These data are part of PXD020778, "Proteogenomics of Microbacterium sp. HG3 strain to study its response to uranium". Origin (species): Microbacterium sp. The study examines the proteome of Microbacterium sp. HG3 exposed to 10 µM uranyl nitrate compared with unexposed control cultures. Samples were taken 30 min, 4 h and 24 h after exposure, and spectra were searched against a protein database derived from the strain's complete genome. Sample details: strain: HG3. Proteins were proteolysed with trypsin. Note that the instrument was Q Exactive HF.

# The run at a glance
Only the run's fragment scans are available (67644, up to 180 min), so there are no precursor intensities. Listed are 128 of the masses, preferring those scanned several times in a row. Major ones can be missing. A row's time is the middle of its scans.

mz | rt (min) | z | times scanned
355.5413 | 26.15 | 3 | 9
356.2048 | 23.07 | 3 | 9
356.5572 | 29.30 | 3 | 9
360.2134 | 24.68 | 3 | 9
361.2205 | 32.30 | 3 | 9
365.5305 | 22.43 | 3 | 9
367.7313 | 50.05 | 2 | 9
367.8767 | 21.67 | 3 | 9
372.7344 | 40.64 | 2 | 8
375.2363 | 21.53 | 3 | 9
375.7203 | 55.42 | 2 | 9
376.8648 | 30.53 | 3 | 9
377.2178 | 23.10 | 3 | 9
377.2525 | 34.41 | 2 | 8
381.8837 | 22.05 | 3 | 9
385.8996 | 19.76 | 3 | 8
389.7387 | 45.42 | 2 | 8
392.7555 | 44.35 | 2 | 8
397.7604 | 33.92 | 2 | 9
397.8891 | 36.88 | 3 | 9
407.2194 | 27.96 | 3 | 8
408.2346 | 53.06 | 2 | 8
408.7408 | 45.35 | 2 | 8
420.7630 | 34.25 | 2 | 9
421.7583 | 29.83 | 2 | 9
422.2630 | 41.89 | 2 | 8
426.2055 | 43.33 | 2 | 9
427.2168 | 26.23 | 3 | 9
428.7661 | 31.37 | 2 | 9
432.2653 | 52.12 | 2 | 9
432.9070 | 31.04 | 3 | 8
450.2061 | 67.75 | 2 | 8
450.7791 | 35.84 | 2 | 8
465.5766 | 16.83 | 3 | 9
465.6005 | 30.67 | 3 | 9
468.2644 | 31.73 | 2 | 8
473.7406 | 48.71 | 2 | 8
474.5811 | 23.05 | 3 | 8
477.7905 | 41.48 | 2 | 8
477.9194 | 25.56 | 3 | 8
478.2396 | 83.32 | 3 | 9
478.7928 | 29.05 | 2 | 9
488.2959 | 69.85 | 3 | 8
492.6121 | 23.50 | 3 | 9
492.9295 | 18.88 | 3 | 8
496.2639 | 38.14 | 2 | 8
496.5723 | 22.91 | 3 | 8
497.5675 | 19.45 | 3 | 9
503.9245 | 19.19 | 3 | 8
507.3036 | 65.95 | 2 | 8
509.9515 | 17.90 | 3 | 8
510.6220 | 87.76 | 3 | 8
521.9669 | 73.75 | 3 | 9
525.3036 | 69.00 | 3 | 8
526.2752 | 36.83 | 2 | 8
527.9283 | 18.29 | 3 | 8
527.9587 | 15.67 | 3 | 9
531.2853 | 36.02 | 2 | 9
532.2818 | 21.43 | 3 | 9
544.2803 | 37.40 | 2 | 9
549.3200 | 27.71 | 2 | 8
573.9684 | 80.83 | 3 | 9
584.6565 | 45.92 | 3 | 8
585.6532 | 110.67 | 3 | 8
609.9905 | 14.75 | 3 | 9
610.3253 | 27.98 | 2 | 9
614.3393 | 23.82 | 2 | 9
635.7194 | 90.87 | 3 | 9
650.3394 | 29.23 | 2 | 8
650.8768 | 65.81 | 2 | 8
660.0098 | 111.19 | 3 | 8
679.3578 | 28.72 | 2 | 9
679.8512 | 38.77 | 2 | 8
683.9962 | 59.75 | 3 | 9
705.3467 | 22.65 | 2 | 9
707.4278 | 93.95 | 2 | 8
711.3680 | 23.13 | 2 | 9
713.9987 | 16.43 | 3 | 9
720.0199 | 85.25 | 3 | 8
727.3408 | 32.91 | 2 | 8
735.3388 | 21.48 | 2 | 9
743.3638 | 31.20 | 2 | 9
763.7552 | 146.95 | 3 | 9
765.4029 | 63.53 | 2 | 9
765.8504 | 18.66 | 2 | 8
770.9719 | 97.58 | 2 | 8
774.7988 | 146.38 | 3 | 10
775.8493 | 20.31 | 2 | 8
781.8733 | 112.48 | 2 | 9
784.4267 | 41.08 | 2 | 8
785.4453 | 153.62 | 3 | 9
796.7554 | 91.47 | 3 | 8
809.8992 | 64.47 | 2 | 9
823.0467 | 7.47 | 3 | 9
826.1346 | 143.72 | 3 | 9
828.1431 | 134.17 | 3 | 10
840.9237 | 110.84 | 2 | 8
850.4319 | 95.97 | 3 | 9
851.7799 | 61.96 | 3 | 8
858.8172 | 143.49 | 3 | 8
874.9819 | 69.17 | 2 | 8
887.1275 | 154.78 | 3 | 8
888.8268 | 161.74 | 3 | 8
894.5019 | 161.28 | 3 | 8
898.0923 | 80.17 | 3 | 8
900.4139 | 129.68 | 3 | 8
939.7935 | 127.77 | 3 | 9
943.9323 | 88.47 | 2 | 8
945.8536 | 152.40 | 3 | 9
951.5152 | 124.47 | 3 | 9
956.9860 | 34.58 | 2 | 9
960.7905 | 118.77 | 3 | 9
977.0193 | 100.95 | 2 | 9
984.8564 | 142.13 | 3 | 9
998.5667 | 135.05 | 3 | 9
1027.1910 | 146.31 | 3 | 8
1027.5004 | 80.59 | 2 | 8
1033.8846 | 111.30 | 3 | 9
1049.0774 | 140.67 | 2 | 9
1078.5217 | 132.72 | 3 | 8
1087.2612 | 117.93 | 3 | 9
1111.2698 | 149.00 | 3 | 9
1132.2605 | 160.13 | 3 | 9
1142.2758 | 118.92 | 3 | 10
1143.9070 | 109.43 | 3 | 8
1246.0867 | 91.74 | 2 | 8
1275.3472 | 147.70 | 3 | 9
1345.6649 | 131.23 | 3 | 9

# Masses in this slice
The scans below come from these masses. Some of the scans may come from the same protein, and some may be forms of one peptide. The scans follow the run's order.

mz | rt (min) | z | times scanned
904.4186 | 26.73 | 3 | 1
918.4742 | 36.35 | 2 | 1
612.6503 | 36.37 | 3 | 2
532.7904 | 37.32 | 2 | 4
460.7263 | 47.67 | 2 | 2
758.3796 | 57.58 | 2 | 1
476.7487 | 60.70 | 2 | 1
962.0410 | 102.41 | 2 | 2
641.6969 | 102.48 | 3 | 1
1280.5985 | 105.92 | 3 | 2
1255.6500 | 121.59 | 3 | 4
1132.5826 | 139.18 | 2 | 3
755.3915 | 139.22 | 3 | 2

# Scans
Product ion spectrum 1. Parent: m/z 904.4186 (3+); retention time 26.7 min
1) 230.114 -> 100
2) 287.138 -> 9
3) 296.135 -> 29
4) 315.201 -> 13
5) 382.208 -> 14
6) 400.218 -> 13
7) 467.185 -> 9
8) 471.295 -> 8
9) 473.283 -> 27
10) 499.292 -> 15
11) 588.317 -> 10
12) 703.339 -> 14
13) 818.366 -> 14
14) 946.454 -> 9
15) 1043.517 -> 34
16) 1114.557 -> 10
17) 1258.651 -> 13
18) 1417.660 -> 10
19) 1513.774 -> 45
Rank 1: TGALGVEEAHEAETSDAPKDDDAQVR (90%)
Fragment assignments:
- y_4, 473.283
- y_5 +D, 588.317
- y_6 +D, 703.339
- y_7 +D, 818.366
- y_8 +K, 946.454
- y_9 +P, 1043.517
- y_10 +A, 1114.557
- y_13 +TSD, 1417.660
- b_3 +TGA, 230.114
- b_5 +LG, 400.218
- b_6 +V, 499.292
- b_5-18, 382.208
- a_6, 471.295

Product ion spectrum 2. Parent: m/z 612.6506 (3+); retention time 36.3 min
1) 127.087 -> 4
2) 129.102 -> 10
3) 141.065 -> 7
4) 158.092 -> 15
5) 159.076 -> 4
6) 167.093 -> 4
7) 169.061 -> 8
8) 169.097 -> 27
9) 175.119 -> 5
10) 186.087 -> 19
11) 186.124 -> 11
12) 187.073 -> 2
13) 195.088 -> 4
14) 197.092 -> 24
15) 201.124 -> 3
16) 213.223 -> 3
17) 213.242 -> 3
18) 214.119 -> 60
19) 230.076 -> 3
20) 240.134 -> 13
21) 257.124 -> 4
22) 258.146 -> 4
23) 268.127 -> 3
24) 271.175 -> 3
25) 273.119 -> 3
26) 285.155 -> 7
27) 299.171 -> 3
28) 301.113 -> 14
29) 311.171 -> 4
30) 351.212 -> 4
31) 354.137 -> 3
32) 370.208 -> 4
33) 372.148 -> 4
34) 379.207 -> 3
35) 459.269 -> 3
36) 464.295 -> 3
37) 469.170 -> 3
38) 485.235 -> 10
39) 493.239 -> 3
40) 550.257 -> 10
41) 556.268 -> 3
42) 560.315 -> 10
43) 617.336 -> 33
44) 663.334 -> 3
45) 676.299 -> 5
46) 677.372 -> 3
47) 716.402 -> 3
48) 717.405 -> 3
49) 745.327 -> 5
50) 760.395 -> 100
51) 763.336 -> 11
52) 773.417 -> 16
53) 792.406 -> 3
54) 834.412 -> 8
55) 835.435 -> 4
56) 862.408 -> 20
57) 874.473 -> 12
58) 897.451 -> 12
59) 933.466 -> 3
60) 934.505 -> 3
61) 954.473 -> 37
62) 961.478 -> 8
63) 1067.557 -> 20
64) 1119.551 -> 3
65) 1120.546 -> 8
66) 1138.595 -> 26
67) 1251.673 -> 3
Rank 1: VNADGGAIALGHPLGSSGSR (99%)
From: Acetyl-CoA C-acyltransferase (PWF71_05115, A0AAJ6ARV3, Microbacterium maritypicum)
Fragment assignments:
- y_1 +R, 175.119
- y_5, 493.239
- y_6 +G, 550.257
- y_8 +PL, 760.395
- y_9 +H, 897.451
- y_10 +G, 954.473
- y_11 +L, 1067.557
- y_12 +A, 1138.595
- y_13 +I, 1251.673
- b_2 +VN, 214.119
- b_3 +A, 285.155
- y_1-17, 158.092
- y_13-18(2+), 617.336
- b_2-17, 197.092
- b_3-17, 268.127
- a_2, 186.124
- internal AD-28, 159.076
- internal GH-28, 167.093
- internal NA, 186.087
- internal AD, 187.073
- internal GH, 195.088
- internal DGG, 230.076
- internal LGS-18, 240.134
- internal LGS, 258.146
- internal GGAI, 299.171
- internal NAD, 301.113
- internal ALGH, 379.207
Another precursor seems to contribute: SRPYGDSVVTGVGTINGR [z=3] - y_4 459.269, y_5 560.315, b_6 676.299, y_7 716.402, b_7 763.336, b_8 862.408, y_9 874.473, b_9 961.478

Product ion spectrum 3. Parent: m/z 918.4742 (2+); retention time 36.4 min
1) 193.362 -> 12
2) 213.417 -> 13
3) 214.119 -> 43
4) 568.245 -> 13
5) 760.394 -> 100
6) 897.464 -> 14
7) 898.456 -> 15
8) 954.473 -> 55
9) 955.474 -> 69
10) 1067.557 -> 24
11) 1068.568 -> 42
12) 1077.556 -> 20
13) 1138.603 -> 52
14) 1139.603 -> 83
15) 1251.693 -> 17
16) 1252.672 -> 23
The same neutral mass as scan 2, at another charge and at about the same time. The peaks in common include scan 2's b_2, y_8, y_9, y_10, y_11, y_12 and y_13.
Rank 1: VNADGGAIALGHPLGSSGSR (90%)
From: Acetyl-CoA C-acyltransferase (PWF71_05115, A0AAJ6ARV3, Microbacterium maritypicum)
Fragment assignments:
- y_8, 760.394
- y_9 +H, 897.464
- y_10 +G, 954.473
- y_11 +L, 1067.557
- y_12 +A, 1138.603
- y_13 +I, 1251.693
- b_2 +VN, 214.119
- b_7-17, 568.245

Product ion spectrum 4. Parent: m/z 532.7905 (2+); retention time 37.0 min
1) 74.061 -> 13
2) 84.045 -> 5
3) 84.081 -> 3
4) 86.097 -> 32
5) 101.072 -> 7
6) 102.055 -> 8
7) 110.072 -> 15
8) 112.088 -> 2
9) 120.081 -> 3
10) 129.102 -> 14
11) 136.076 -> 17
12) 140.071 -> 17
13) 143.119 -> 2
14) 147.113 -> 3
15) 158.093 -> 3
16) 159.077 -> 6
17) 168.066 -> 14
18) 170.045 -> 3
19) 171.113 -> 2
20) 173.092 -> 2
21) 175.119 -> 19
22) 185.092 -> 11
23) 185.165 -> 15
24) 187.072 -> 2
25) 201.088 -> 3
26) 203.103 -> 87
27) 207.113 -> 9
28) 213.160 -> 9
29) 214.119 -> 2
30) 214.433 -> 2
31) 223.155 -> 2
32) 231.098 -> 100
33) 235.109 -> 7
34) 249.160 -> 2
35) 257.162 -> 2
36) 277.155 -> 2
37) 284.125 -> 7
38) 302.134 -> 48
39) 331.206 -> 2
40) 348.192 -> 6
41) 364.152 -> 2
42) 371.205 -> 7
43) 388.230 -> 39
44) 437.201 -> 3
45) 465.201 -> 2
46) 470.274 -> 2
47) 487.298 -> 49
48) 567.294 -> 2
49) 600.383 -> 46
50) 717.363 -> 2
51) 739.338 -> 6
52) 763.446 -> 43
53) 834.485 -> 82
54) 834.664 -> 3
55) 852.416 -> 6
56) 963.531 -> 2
Rank 1: TEAYLVGGVR (99%)
From: Acetyl-CoA C-acyltransferase (PWF71_05115, A0AAJ6ARV3, Microbacterium maritypicum)
Fragment assignments:
- y_1 +R, 175.119
- y_3 +GV, 331.206
- y_4 +G, 388.230
- y_5 +V, 487.298
- y_6 +L, 600.383
- y_7 +Y, 763.446
- y_8 +A, 834.485
- y_9 +E, 963.531
- b_2 +TE, 231.098
- b_3 +A, 302.134
- b_4 +Y, 465.201
- y_1-17, 158.093
- y_2-17, 257.162
- y_4-17, 371.205
- y_5-17, 470.274
- b_3-18, 284.125
- a_1, 74.061
- a_2, 203.103
- a_4, 437.201
- internal EA-28, 173.092
- internal LV-28, 185.165
- internal EA, 201.088
- internal AY-28, 207.113
- internal LV, 213.160
- internal VGG, 214.119
- internal AY, 235.109
- internal YL-28, 249.160
- internal YL, 277.155
- internal AYL, 348.192
- internal EAY, 364.152
- imm. E-18, 84.045
- imm. L/I, 86.097
- imm. E, 102.055
- imm. R-17, 112.088
- imm. Y, 136.076

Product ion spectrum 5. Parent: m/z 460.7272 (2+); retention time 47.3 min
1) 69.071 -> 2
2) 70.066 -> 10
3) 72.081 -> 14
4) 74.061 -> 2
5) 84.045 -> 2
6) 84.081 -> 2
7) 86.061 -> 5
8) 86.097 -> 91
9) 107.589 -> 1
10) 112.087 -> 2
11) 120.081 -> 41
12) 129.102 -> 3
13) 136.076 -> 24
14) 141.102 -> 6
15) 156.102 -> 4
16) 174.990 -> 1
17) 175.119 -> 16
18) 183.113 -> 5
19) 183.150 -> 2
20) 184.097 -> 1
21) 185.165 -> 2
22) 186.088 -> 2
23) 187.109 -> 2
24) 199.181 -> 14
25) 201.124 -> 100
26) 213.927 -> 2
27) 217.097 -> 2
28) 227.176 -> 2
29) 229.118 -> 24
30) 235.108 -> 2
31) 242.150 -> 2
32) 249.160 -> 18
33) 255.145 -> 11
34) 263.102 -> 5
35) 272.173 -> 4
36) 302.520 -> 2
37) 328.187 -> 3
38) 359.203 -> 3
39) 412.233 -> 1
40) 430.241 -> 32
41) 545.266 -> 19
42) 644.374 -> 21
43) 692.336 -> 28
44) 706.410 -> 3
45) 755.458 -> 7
Rank 1: DIFDASPR (95%)
Fragment assignments:
- y_1 +R, 175.119
- y_2 +P, 272.173
- y_3 +S, 359.203
- y_4 +A, 430.241
- y_5 +D, 545.266
- y_6 +F, 692.336
- b_2 +DI, 229.118
- y_2-17, 255.145
- y_4-18, 412.233
- a_2, 201.124
- internal FD-28, 235.108
- internal FD, 263.102
- imm. P, 70.066
- imm. L/I, 86.097
- imm. R-17, 112.087
- imm. F, 120.081

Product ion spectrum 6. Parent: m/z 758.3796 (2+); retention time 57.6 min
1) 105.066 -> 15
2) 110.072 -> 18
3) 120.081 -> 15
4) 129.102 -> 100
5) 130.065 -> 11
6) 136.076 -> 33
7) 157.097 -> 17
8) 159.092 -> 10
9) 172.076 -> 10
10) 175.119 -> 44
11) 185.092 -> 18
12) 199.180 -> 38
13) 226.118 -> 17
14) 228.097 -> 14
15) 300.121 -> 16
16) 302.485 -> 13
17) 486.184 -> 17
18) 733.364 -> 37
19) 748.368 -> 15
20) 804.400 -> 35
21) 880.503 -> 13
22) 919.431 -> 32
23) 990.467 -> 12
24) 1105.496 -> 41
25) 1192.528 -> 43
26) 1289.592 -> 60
Rank 1: LLPSDADAGMEQLR (99%)
Fragment assignments:
- y_1 +R, 175.119
- y_6, 733.364
- y_7 +A, 804.400
- y_8 +D, 919.431
- y_9 +A, 990.467
- y_10 +D, 1105.496
- y_11 +S, 1192.528
- y_12 +P, 1289.592
- a_2, 199.180
- internal PS-28, 157.097
- internal PS, 185.092
- internal PSD, 300.121
- internal PSDAD, 486.184

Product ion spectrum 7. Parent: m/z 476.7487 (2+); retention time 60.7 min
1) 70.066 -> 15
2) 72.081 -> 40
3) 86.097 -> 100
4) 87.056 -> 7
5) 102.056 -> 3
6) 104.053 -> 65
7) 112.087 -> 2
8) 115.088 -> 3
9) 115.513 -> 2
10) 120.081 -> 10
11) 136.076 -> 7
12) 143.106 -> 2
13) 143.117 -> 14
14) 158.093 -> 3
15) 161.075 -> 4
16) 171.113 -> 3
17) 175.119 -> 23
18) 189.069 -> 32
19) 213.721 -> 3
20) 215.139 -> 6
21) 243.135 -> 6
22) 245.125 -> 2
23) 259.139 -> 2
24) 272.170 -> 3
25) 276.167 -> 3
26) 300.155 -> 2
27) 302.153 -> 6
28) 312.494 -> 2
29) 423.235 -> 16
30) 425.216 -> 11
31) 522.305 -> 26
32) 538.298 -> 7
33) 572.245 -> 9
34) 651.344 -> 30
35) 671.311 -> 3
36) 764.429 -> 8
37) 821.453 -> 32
Rank 1: MGLEVFTR (99%)
Fragment assignments:
- y_1 +R, 175.119
- y_2 +T, 276.167
- y_3 +F, 423.235
- y_4 +V, 522.305
- y_5 +E, 651.344
- y_6 +L, 764.429
- y_7 +G, 821.453
- b_2 +MG, 189.069
- b_3 +L, 302.153
- y_1-17, 158.093
- y_2-17, 259.139
- a_2, 161.075
- internal GL-28, 143.117
- internal GL, 171.113
- internal LE-28, 215.139
- internal LE, 243.135
- internal GLE, 300.155
- imm. V, 72.081
- imm. L/I, 86.097
- imm. E, 102.056
- imm. M, 104.053
- imm. R-17, 112.087
- imm. F, 120.081

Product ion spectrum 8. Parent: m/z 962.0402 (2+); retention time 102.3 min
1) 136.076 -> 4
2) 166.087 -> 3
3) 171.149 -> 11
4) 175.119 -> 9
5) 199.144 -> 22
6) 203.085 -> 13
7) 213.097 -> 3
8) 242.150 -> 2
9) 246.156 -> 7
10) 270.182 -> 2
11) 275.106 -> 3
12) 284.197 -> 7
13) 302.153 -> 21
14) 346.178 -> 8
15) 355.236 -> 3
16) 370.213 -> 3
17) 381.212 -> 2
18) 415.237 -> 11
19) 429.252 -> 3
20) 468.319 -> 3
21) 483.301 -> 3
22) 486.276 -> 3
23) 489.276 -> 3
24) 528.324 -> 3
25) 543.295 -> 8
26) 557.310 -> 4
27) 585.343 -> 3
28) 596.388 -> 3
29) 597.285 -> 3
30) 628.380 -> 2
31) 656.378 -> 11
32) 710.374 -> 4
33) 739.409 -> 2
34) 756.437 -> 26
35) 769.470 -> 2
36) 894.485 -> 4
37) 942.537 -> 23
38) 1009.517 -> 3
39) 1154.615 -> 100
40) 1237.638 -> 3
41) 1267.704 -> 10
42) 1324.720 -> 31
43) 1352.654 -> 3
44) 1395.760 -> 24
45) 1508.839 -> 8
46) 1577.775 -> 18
Rank 1: MAVLLAGLPDSVPGITVNR (99%)
From: Acetyl-CoA C-acyltransferase (PWF71_05115, A0AAJ6ARV3, Microbacterium maritypicum)
Fragment assignments:
- y_1 +R, 175.119
- y_4 +TVN, 489.276
- y_7 +PGI, 756.437
- y_9 +SV, 942.537
- y_11 +PD, 1154.615
- y_12 +L, 1267.704
- y_13 +G, 1324.720
- y_14 +A, 1395.760
- y_15 +L, 1508.839
- b_2 +MA, 203.085
- b_3 +V, 302.153
- b_4 +L, 415.237
- b_5 +L, 528.324
- b_7 +AG, 656.378
- b_8 +L, 769.470
- y_7-17, 739.409
- internal LAG, 242.150
- internal AVL, 284.197
- internal LLAG, 355.236
Another precursor seems to contribute: VVM(ox)PQDDLDAIISEYAK [z=2] - b_2 199.144, b_3 346.178, y_3 381.212, y_5 597.285, y_6 710.374, y_9 1009.517, y_11 1237.638, y_12 1352.654, y_14 1577.775

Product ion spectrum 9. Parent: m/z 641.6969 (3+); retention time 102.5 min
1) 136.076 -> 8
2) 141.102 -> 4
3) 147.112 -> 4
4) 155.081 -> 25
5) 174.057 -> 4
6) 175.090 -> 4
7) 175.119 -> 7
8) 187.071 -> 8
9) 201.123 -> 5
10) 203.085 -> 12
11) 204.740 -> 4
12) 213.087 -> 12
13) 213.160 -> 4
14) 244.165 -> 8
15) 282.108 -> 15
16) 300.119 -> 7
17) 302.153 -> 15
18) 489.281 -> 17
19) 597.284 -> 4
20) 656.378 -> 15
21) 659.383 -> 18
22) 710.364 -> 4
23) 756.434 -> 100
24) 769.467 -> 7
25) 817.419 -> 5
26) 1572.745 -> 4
Same neutral mass as scan 8, in a different charge state and at about the same time. Recurring here: that scan's b_2, b_3, b_7, b_8, y_1, y_4 and y_7.
Rank 1: MAVLLAGLPDSVPGITVNR (90%)
From: Acetyl-CoA C-acyltransferase (PWF71_05115, A0AAJ6ARV3, Microbacterium maritypicum)
Fragment assignments:
- y_1 +R, 175.119
- y_4 +TVN, 489.281
- y_6 +GI, 659.383
- y_7 +P, 756.434
- b_2 +MA, 203.085
- b_3 +V, 302.153
- b_7, 656.378
- b_8 +L, 769.467
- a_2, 175.090
- internal PG, 155.081
- internal TV, 201.123
- internal PD, 213.087
- internal VL, 213.160
- internal PDS-18, 282.108
- internal PDS, 300.119

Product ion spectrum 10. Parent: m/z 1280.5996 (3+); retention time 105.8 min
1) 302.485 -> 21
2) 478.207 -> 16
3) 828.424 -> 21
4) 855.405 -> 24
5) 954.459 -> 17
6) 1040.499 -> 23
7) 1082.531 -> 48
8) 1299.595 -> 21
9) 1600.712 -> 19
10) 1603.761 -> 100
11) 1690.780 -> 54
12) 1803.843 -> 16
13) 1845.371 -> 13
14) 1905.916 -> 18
Rank 1: LADSGLRDPDMQWDFWTLSPESAHQVTYLMGDR via the M+2 peak (90%)
Fragment assignments:
- y_4, 478.207
- y_7 +TYL, 855.405
- y_8 +V, 954.459
- y_9 +Q, 1082.531
- y_14, 1603.761
- y_15 +S, 1690.780
- y_16 +L, 1803.843
- b_8, 828.424
- b_10 +PD, 1040.499
- b_12 +MQ, 1299.595
- b_14 +WD, 1600.712

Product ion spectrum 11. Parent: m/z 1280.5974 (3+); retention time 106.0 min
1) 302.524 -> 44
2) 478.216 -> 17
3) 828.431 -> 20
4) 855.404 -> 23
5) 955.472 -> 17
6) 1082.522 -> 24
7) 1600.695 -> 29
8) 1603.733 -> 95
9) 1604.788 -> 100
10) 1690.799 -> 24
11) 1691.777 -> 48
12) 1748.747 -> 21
Rank 1: LADSGLRDPDMQWDFWTLSPESAHQVTYLMGDR via the M+2 peak (55%) or anything else (45%)
Fragment assignments:
- y_4, 478.216
- y_7 +TYL, 855.404
- y_9 +QV, 1082.522
- y_14, 1603.733
- y_15 +S, 1690.799
- b_8, 828.431
- b_14, 1600.695

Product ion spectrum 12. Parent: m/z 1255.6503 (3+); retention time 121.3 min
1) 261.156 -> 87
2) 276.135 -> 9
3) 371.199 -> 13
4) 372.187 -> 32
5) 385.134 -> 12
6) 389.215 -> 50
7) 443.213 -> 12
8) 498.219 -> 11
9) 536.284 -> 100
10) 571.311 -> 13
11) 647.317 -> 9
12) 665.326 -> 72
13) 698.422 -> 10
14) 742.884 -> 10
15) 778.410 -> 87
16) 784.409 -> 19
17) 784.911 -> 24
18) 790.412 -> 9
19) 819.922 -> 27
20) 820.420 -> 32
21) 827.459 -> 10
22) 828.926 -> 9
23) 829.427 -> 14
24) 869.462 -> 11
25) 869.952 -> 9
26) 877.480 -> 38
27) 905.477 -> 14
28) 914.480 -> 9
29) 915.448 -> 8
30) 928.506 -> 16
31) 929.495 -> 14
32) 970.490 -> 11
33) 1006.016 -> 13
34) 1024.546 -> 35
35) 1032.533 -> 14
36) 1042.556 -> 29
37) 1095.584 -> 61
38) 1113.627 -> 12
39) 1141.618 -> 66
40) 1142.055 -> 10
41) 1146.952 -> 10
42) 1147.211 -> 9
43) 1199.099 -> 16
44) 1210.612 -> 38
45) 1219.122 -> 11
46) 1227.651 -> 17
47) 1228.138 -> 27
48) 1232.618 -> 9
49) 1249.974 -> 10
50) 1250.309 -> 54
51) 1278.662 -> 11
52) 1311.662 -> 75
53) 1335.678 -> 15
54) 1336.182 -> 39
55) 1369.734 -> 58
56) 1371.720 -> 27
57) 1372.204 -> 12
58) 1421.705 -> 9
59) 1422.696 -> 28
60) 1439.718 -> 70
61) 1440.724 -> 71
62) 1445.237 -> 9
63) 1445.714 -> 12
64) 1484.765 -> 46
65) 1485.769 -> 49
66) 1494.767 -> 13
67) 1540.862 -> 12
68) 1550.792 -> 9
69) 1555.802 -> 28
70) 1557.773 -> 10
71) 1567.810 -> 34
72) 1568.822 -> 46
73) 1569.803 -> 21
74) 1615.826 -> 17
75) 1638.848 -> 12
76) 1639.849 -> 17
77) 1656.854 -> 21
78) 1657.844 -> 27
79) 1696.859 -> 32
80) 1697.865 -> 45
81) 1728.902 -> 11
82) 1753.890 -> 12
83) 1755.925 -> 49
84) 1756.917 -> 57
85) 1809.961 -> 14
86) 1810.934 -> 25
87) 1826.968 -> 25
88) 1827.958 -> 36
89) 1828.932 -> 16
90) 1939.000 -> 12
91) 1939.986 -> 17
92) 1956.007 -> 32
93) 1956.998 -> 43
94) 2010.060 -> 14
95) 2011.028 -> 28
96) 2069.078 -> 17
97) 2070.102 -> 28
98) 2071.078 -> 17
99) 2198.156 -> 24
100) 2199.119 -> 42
Rank 1: VLDTLRETNVLDDATVAELEKQTDAFVLEFQGGK (99%)
Fragment assignments:
- y_3 +GGK, 261.156
- y_4 +Q, 389.215
- y_5 +F, 536.284
- y_6 +E, 665.326
- y_7 +L, 778.410
- y_8 +V, 877.480
- y_9 +F, 1024.546
- y_10 +A, 1095.584
- y_11 +D, 1210.612
- y_12 +T, 1311.662
- y_13 +Q, 1439.718
- y_14 +K, 1567.810
- y_14(2+), 784.409
- y_15 +E, 1696.859
- y_16 +L, 1809.961
- y_16(2+), 905.477
- y_17 +E, 1939.000
- b_6, 698.422
- b_7 +E, 827.459
- b_8 +T, 928.506
- b_9 +N, 1042.556
- b_10 +V, 1141.618
- b_10(2+), 571.311
- b_12 +LD, 1369.734
- b_13 +D, 1484.765
- b_13(2+), 742.884
- b_14 +A, 1555.802
- b_15 +T, 1656.854
- b_15(2+), 828.926
- b_16 +V, 1755.925
- b_17 +A, 1826.968
- b_18 +E, 1956.007
- b_19 +L, 2069.078
- b_22(2+) +EKQ, 1227.651
- b_24(2+) +TD, 1335.678
- b_28(2+), 1550.792
- y_4-17, 372.187
- y_6-18, 647.317
- y_13-18, 1421.705
- y_13-17, 1422.696
- b_15-18, 1638.848
- b_15-18(2+), 819.922
- b_15-17(2+), 820.420
- b_16-18(2+), 869.462
- b_16-17(2+), 869.952
- b_22-17(2+), 1219.122
- b_27-17(2+), 1485.769
- a_10, 1113.627
- prec-17(3+), 1249.974
- internal FQ, 276.135
- internal VLDD, 443.213
- y_14(2+) M+1, 784.911
- b_15(2+) M+1, 829.427
- b_24(2+) M+1, 1336.182
- y_13 M+1, 1440.724
- y_14 M+1, 1568.822
- b_15-18 M+1, 1639.849
- b_15 M+1, 1657.844
- y_15 M+1, 1697.865
- b_16 M+1, 1756.917
- b_17 M+1, 1827.958
- b_18 M+1, 1956.998

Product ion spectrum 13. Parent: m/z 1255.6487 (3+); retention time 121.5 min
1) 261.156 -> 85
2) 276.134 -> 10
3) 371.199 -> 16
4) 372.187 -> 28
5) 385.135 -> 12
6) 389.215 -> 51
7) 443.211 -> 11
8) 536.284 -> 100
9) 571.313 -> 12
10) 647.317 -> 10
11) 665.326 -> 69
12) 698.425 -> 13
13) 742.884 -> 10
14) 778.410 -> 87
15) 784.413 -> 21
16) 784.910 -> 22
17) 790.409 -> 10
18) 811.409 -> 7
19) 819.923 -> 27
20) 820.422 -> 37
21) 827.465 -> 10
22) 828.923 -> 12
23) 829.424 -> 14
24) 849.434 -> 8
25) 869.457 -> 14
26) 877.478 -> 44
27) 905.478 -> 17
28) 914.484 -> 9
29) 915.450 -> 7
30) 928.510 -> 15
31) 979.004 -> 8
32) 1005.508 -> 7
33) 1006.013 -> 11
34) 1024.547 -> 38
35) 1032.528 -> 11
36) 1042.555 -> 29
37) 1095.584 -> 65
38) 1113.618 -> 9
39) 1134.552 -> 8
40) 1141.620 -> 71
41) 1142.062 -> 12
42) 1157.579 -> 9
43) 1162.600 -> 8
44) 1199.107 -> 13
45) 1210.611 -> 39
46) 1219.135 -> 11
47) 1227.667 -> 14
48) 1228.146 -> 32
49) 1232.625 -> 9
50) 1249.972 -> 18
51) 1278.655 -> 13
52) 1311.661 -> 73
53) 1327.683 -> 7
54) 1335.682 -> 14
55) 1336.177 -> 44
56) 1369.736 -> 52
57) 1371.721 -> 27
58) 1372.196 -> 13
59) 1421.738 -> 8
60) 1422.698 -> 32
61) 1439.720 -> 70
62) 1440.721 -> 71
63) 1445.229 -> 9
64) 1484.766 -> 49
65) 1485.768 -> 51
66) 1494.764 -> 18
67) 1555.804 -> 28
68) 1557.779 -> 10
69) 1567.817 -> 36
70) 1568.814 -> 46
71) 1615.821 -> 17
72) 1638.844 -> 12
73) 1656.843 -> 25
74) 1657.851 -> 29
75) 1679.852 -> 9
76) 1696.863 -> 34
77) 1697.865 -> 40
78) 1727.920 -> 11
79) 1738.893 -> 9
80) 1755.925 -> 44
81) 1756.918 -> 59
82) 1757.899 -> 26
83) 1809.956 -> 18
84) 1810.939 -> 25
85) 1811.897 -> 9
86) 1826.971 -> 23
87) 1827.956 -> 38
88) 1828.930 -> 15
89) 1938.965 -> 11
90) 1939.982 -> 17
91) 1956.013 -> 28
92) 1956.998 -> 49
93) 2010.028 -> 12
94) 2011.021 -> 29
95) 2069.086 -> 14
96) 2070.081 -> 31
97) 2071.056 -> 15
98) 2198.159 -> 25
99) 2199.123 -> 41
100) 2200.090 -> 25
Same precursor as scan 12 and at about the same time. The peaks in common include that scan's y_12, y_13, y_14, y_14(2+), y_15, y_16, y_16(2+) and y_17.
Rank 1: VLDTLRETNVLDDATVAELEKQTDAFVLEFQGGK (99%)
Fragment assignments:
- y_3 +GGK, 261.156
- y_4 +Q, 389.215
- y_5 +F, 536.284
- y_6 +E, 665.326
- y_7 +L, 778.410
- y_8 +V, 877.478
- y_9 +F, 1024.547
- y_10 +A, 1095.584
- y_11 +D, 1210.611
- y_12 +T, 1311.661
- y_13 +Q, 1439.720
- y_14 +K, 1567.817
- y_14(2+), 784.413
- y_15 +E, 1696.863
- y_16 +L, 1809.956
- y_16(2+), 905.478
- y_17 +E, 1938.965
- y_18 +A, 2010.028
- y_18(2+), 1005.508
- b_6, 698.425
- b_7 +E, 827.465
- b_8 +T, 928.510
- b_9 +N, 1042.555
- b_10 +V, 1141.620
- b_10(2+), 571.313
- b_12 +LD, 1369.736
- b_13 +D, 1484.766
- b_13(2+), 742.884
- b_14 +A, 1555.804
- b_15 +T, 1656.843
- b_15(2+), 828.923
- b_16 +V, 1755.925
- b_17 +A, 1826.971
- b_18 +E, 1956.013
- b_19 +L, 2069.086
- b_24(2+), 1335.682
- y_4-17, 372.187
- y_6-18, 647.317
- y_13-17, 1422.698
- y_15-17, 1679.852
- b_15-18, 1638.844
- b_15-18(2+), 819.923
- b_15-17(2+), 820.422
- b_16-17, 1738.893
- b_16-18(2+), 869.457
- b_22-17(2+), 1219.135
- b_27-17(2+), 1485.768
- a_16, 1727.920
- prec-17(3+), 1249.972
- internal FQ, 276.134
- y_14(2+) M+1, 784.910
- b_15(2+) M+1, 829.424
- y_18(2+) M+1, 1006.013
- b_24(2+) M+1, 1336.177
- y_13 M+1, 1440.721
- y_14 M+1, 1568.814
- b_15 M+1, 1657.851
- y_15 M+1, 1697.865
- b_16 M+1, 1756.918
- y_17 M+1, 1939.982
- y_18 M+1, 2011.021
- b_19 M+1, 2070.081

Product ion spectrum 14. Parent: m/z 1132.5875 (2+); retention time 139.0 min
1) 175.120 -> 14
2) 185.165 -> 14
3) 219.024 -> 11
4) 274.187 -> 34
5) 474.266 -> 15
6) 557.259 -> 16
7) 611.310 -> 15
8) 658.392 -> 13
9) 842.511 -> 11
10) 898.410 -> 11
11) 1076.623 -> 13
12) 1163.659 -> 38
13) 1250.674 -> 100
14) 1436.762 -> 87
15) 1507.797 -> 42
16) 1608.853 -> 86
Rank 1: VLDNDVTAWSSSFLAALAEVR (99%)
Fragment assignments:
- y_1 +R, 175.120
- y_2 +V, 274.187
- y_4 +AE, 474.266
- y_6 +AL, 658.392
- y_8 +LA, 842.511
- y_10 +SF, 1076.623
- y_11 +S, 1163.659
- y_12 +S, 1250.674
- y_13 +W, 1436.762
- y_14 +A, 1507.797
- y_15 +T, 1608.853
- b_5, 557.259
- a_2, 185.165

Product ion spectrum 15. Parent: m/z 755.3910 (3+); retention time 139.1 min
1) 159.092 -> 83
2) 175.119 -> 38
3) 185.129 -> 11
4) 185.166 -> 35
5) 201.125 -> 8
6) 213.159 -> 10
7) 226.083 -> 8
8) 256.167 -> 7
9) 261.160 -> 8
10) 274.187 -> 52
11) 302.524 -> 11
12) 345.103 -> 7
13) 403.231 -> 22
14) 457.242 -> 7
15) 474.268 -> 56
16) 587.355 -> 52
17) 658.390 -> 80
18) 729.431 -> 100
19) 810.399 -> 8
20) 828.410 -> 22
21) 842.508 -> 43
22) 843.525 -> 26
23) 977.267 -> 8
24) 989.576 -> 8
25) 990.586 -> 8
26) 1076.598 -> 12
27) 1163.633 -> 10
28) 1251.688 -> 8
The same neutral mass as scan 14, in a different charge state and at about the same time. The peaks in common include scan 14's y_1, y_2, y_4, y_6, y_8 and y_11.
Rank 1: VLDNDVTAWSSSFLAALAEVR (99%)
Fragment assignments:
- y_1 +R, 175.119
- y_2 +V, 274.187
- y_3 +E, 403.231
- y_4 +A, 474.268
- y_5 +L, 587.355
- y_6 +A, 658.390
- y_7 +A, 729.431
- y_8 +L, 842.508
- y_9 +F, 989.576
- y_10 +S, 1076.598
- y_11 +S, 1163.633
- b_2 +VL, 213.159
- b_8, 828.410
- y_4-17, 457.242
- b_8-18, 810.399
- a_2, 185.166
- internal LA, 185.129
- internal VT, 201.125
- internal LAA, 256.167
- internal FL, 261.160
- internal DND, 345.103
- imm. W, 159.092
- y_9 M+1, 990.586

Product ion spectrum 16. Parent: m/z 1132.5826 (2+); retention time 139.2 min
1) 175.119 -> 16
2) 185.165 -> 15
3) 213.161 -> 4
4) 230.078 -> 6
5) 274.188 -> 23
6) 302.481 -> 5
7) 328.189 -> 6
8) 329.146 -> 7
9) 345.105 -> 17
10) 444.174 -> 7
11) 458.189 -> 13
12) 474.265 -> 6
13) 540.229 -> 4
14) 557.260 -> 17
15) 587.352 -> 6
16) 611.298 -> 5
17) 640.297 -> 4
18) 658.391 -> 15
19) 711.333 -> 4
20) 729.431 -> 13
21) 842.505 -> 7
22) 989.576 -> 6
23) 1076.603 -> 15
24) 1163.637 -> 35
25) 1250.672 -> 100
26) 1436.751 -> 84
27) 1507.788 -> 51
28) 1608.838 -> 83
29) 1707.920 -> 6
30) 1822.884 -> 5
Same neutral mass as scan 15, at another charge and at about the same time. Recurring here: scan 15's y_4, y_5, y_6, y_7, y_8, y_9, y_10 and y_11.
Rank 1: VLDNDVTAWSSSFLAALAEVR (99%)
Fragment assignments:
- y_1 +R, 175.119
- y_2 +V, 274.188
- y_4 +AE, 474.265
- y_5 +L, 587.352
- y_6 +A, 658.391
- y_7 +A, 729.431
- y_8 +L, 842.505
- y_9 +F, 989.576
- y_10 +S, 1076.603
- y_11 +S, 1163.637
- y_12 +S, 1250.672
- y_13 +W, 1436.751
- y_14 +A, 1507.788
- y_15 +T, 1608.838
- y_16 +V, 1707.920
- b_2 +VL, 213.161
- b_3 +D, 328.189
- b_5 +ND, 557.260
- b_5-17, 540.229
- a_2, 185.165
- internal DN, 230.078
- internal NDV, 329.146
- internal DND, 345.105
- internal DNDV, 444.174
- internal LDND, 458.189

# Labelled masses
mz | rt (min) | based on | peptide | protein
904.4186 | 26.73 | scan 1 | TGALGVEEAHEAETSDAPKDDDAQVR | -
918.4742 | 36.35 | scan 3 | VNADGGAIALGHPLGSSGSR | Acetyl-CoA C-acyltransferase (A0AAJ6ARV3)
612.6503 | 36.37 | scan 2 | VNADGGAIALGHPLGSSGSR | Acetyl-CoA C-acyltransferase (A0AAJ6ARV3)
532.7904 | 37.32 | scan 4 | TEAYLVGGVR | Acetyl-CoA C-acyltransferase (A0AAJ6ARV3)
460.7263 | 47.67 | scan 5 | DIFDASPR | -
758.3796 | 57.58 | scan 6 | LLPSDADAGMEQLR | -
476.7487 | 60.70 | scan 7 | MGLEVFTR | -
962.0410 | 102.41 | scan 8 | MAVLLAGLPDSVPGITVNR | Acetyl-CoA C-acyltransferase (A0AAJ6ARV3)
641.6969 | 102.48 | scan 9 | MAVLLAGLPDSVPGITVNR | Acetyl-CoA C-acyltransferase (A0AAJ6ARV3)
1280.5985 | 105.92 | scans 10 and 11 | LADSGLRDPDMQWDFWTLSPESAHQVTYLMGDR via the M+2 peak | -
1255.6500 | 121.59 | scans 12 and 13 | VLDTLRETNVLDDATVAELEKQTDAFVLEFQGGK | -
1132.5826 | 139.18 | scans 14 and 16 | VLDNDVTAWSSSFLAALAEVR | -
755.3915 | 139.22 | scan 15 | VLDNDVTAWSSSFLAALAEVR | -

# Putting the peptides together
- Scans 2, 3, 4, 8 and 9: 3 peptides of Acetyl-CoA C-acyltransferase (PWF71_05115, A0AAJ6ARV3, Microbacterium maritypicum). These scans cover residues 2-11, 71-89 and 341-360 of its 396 residues.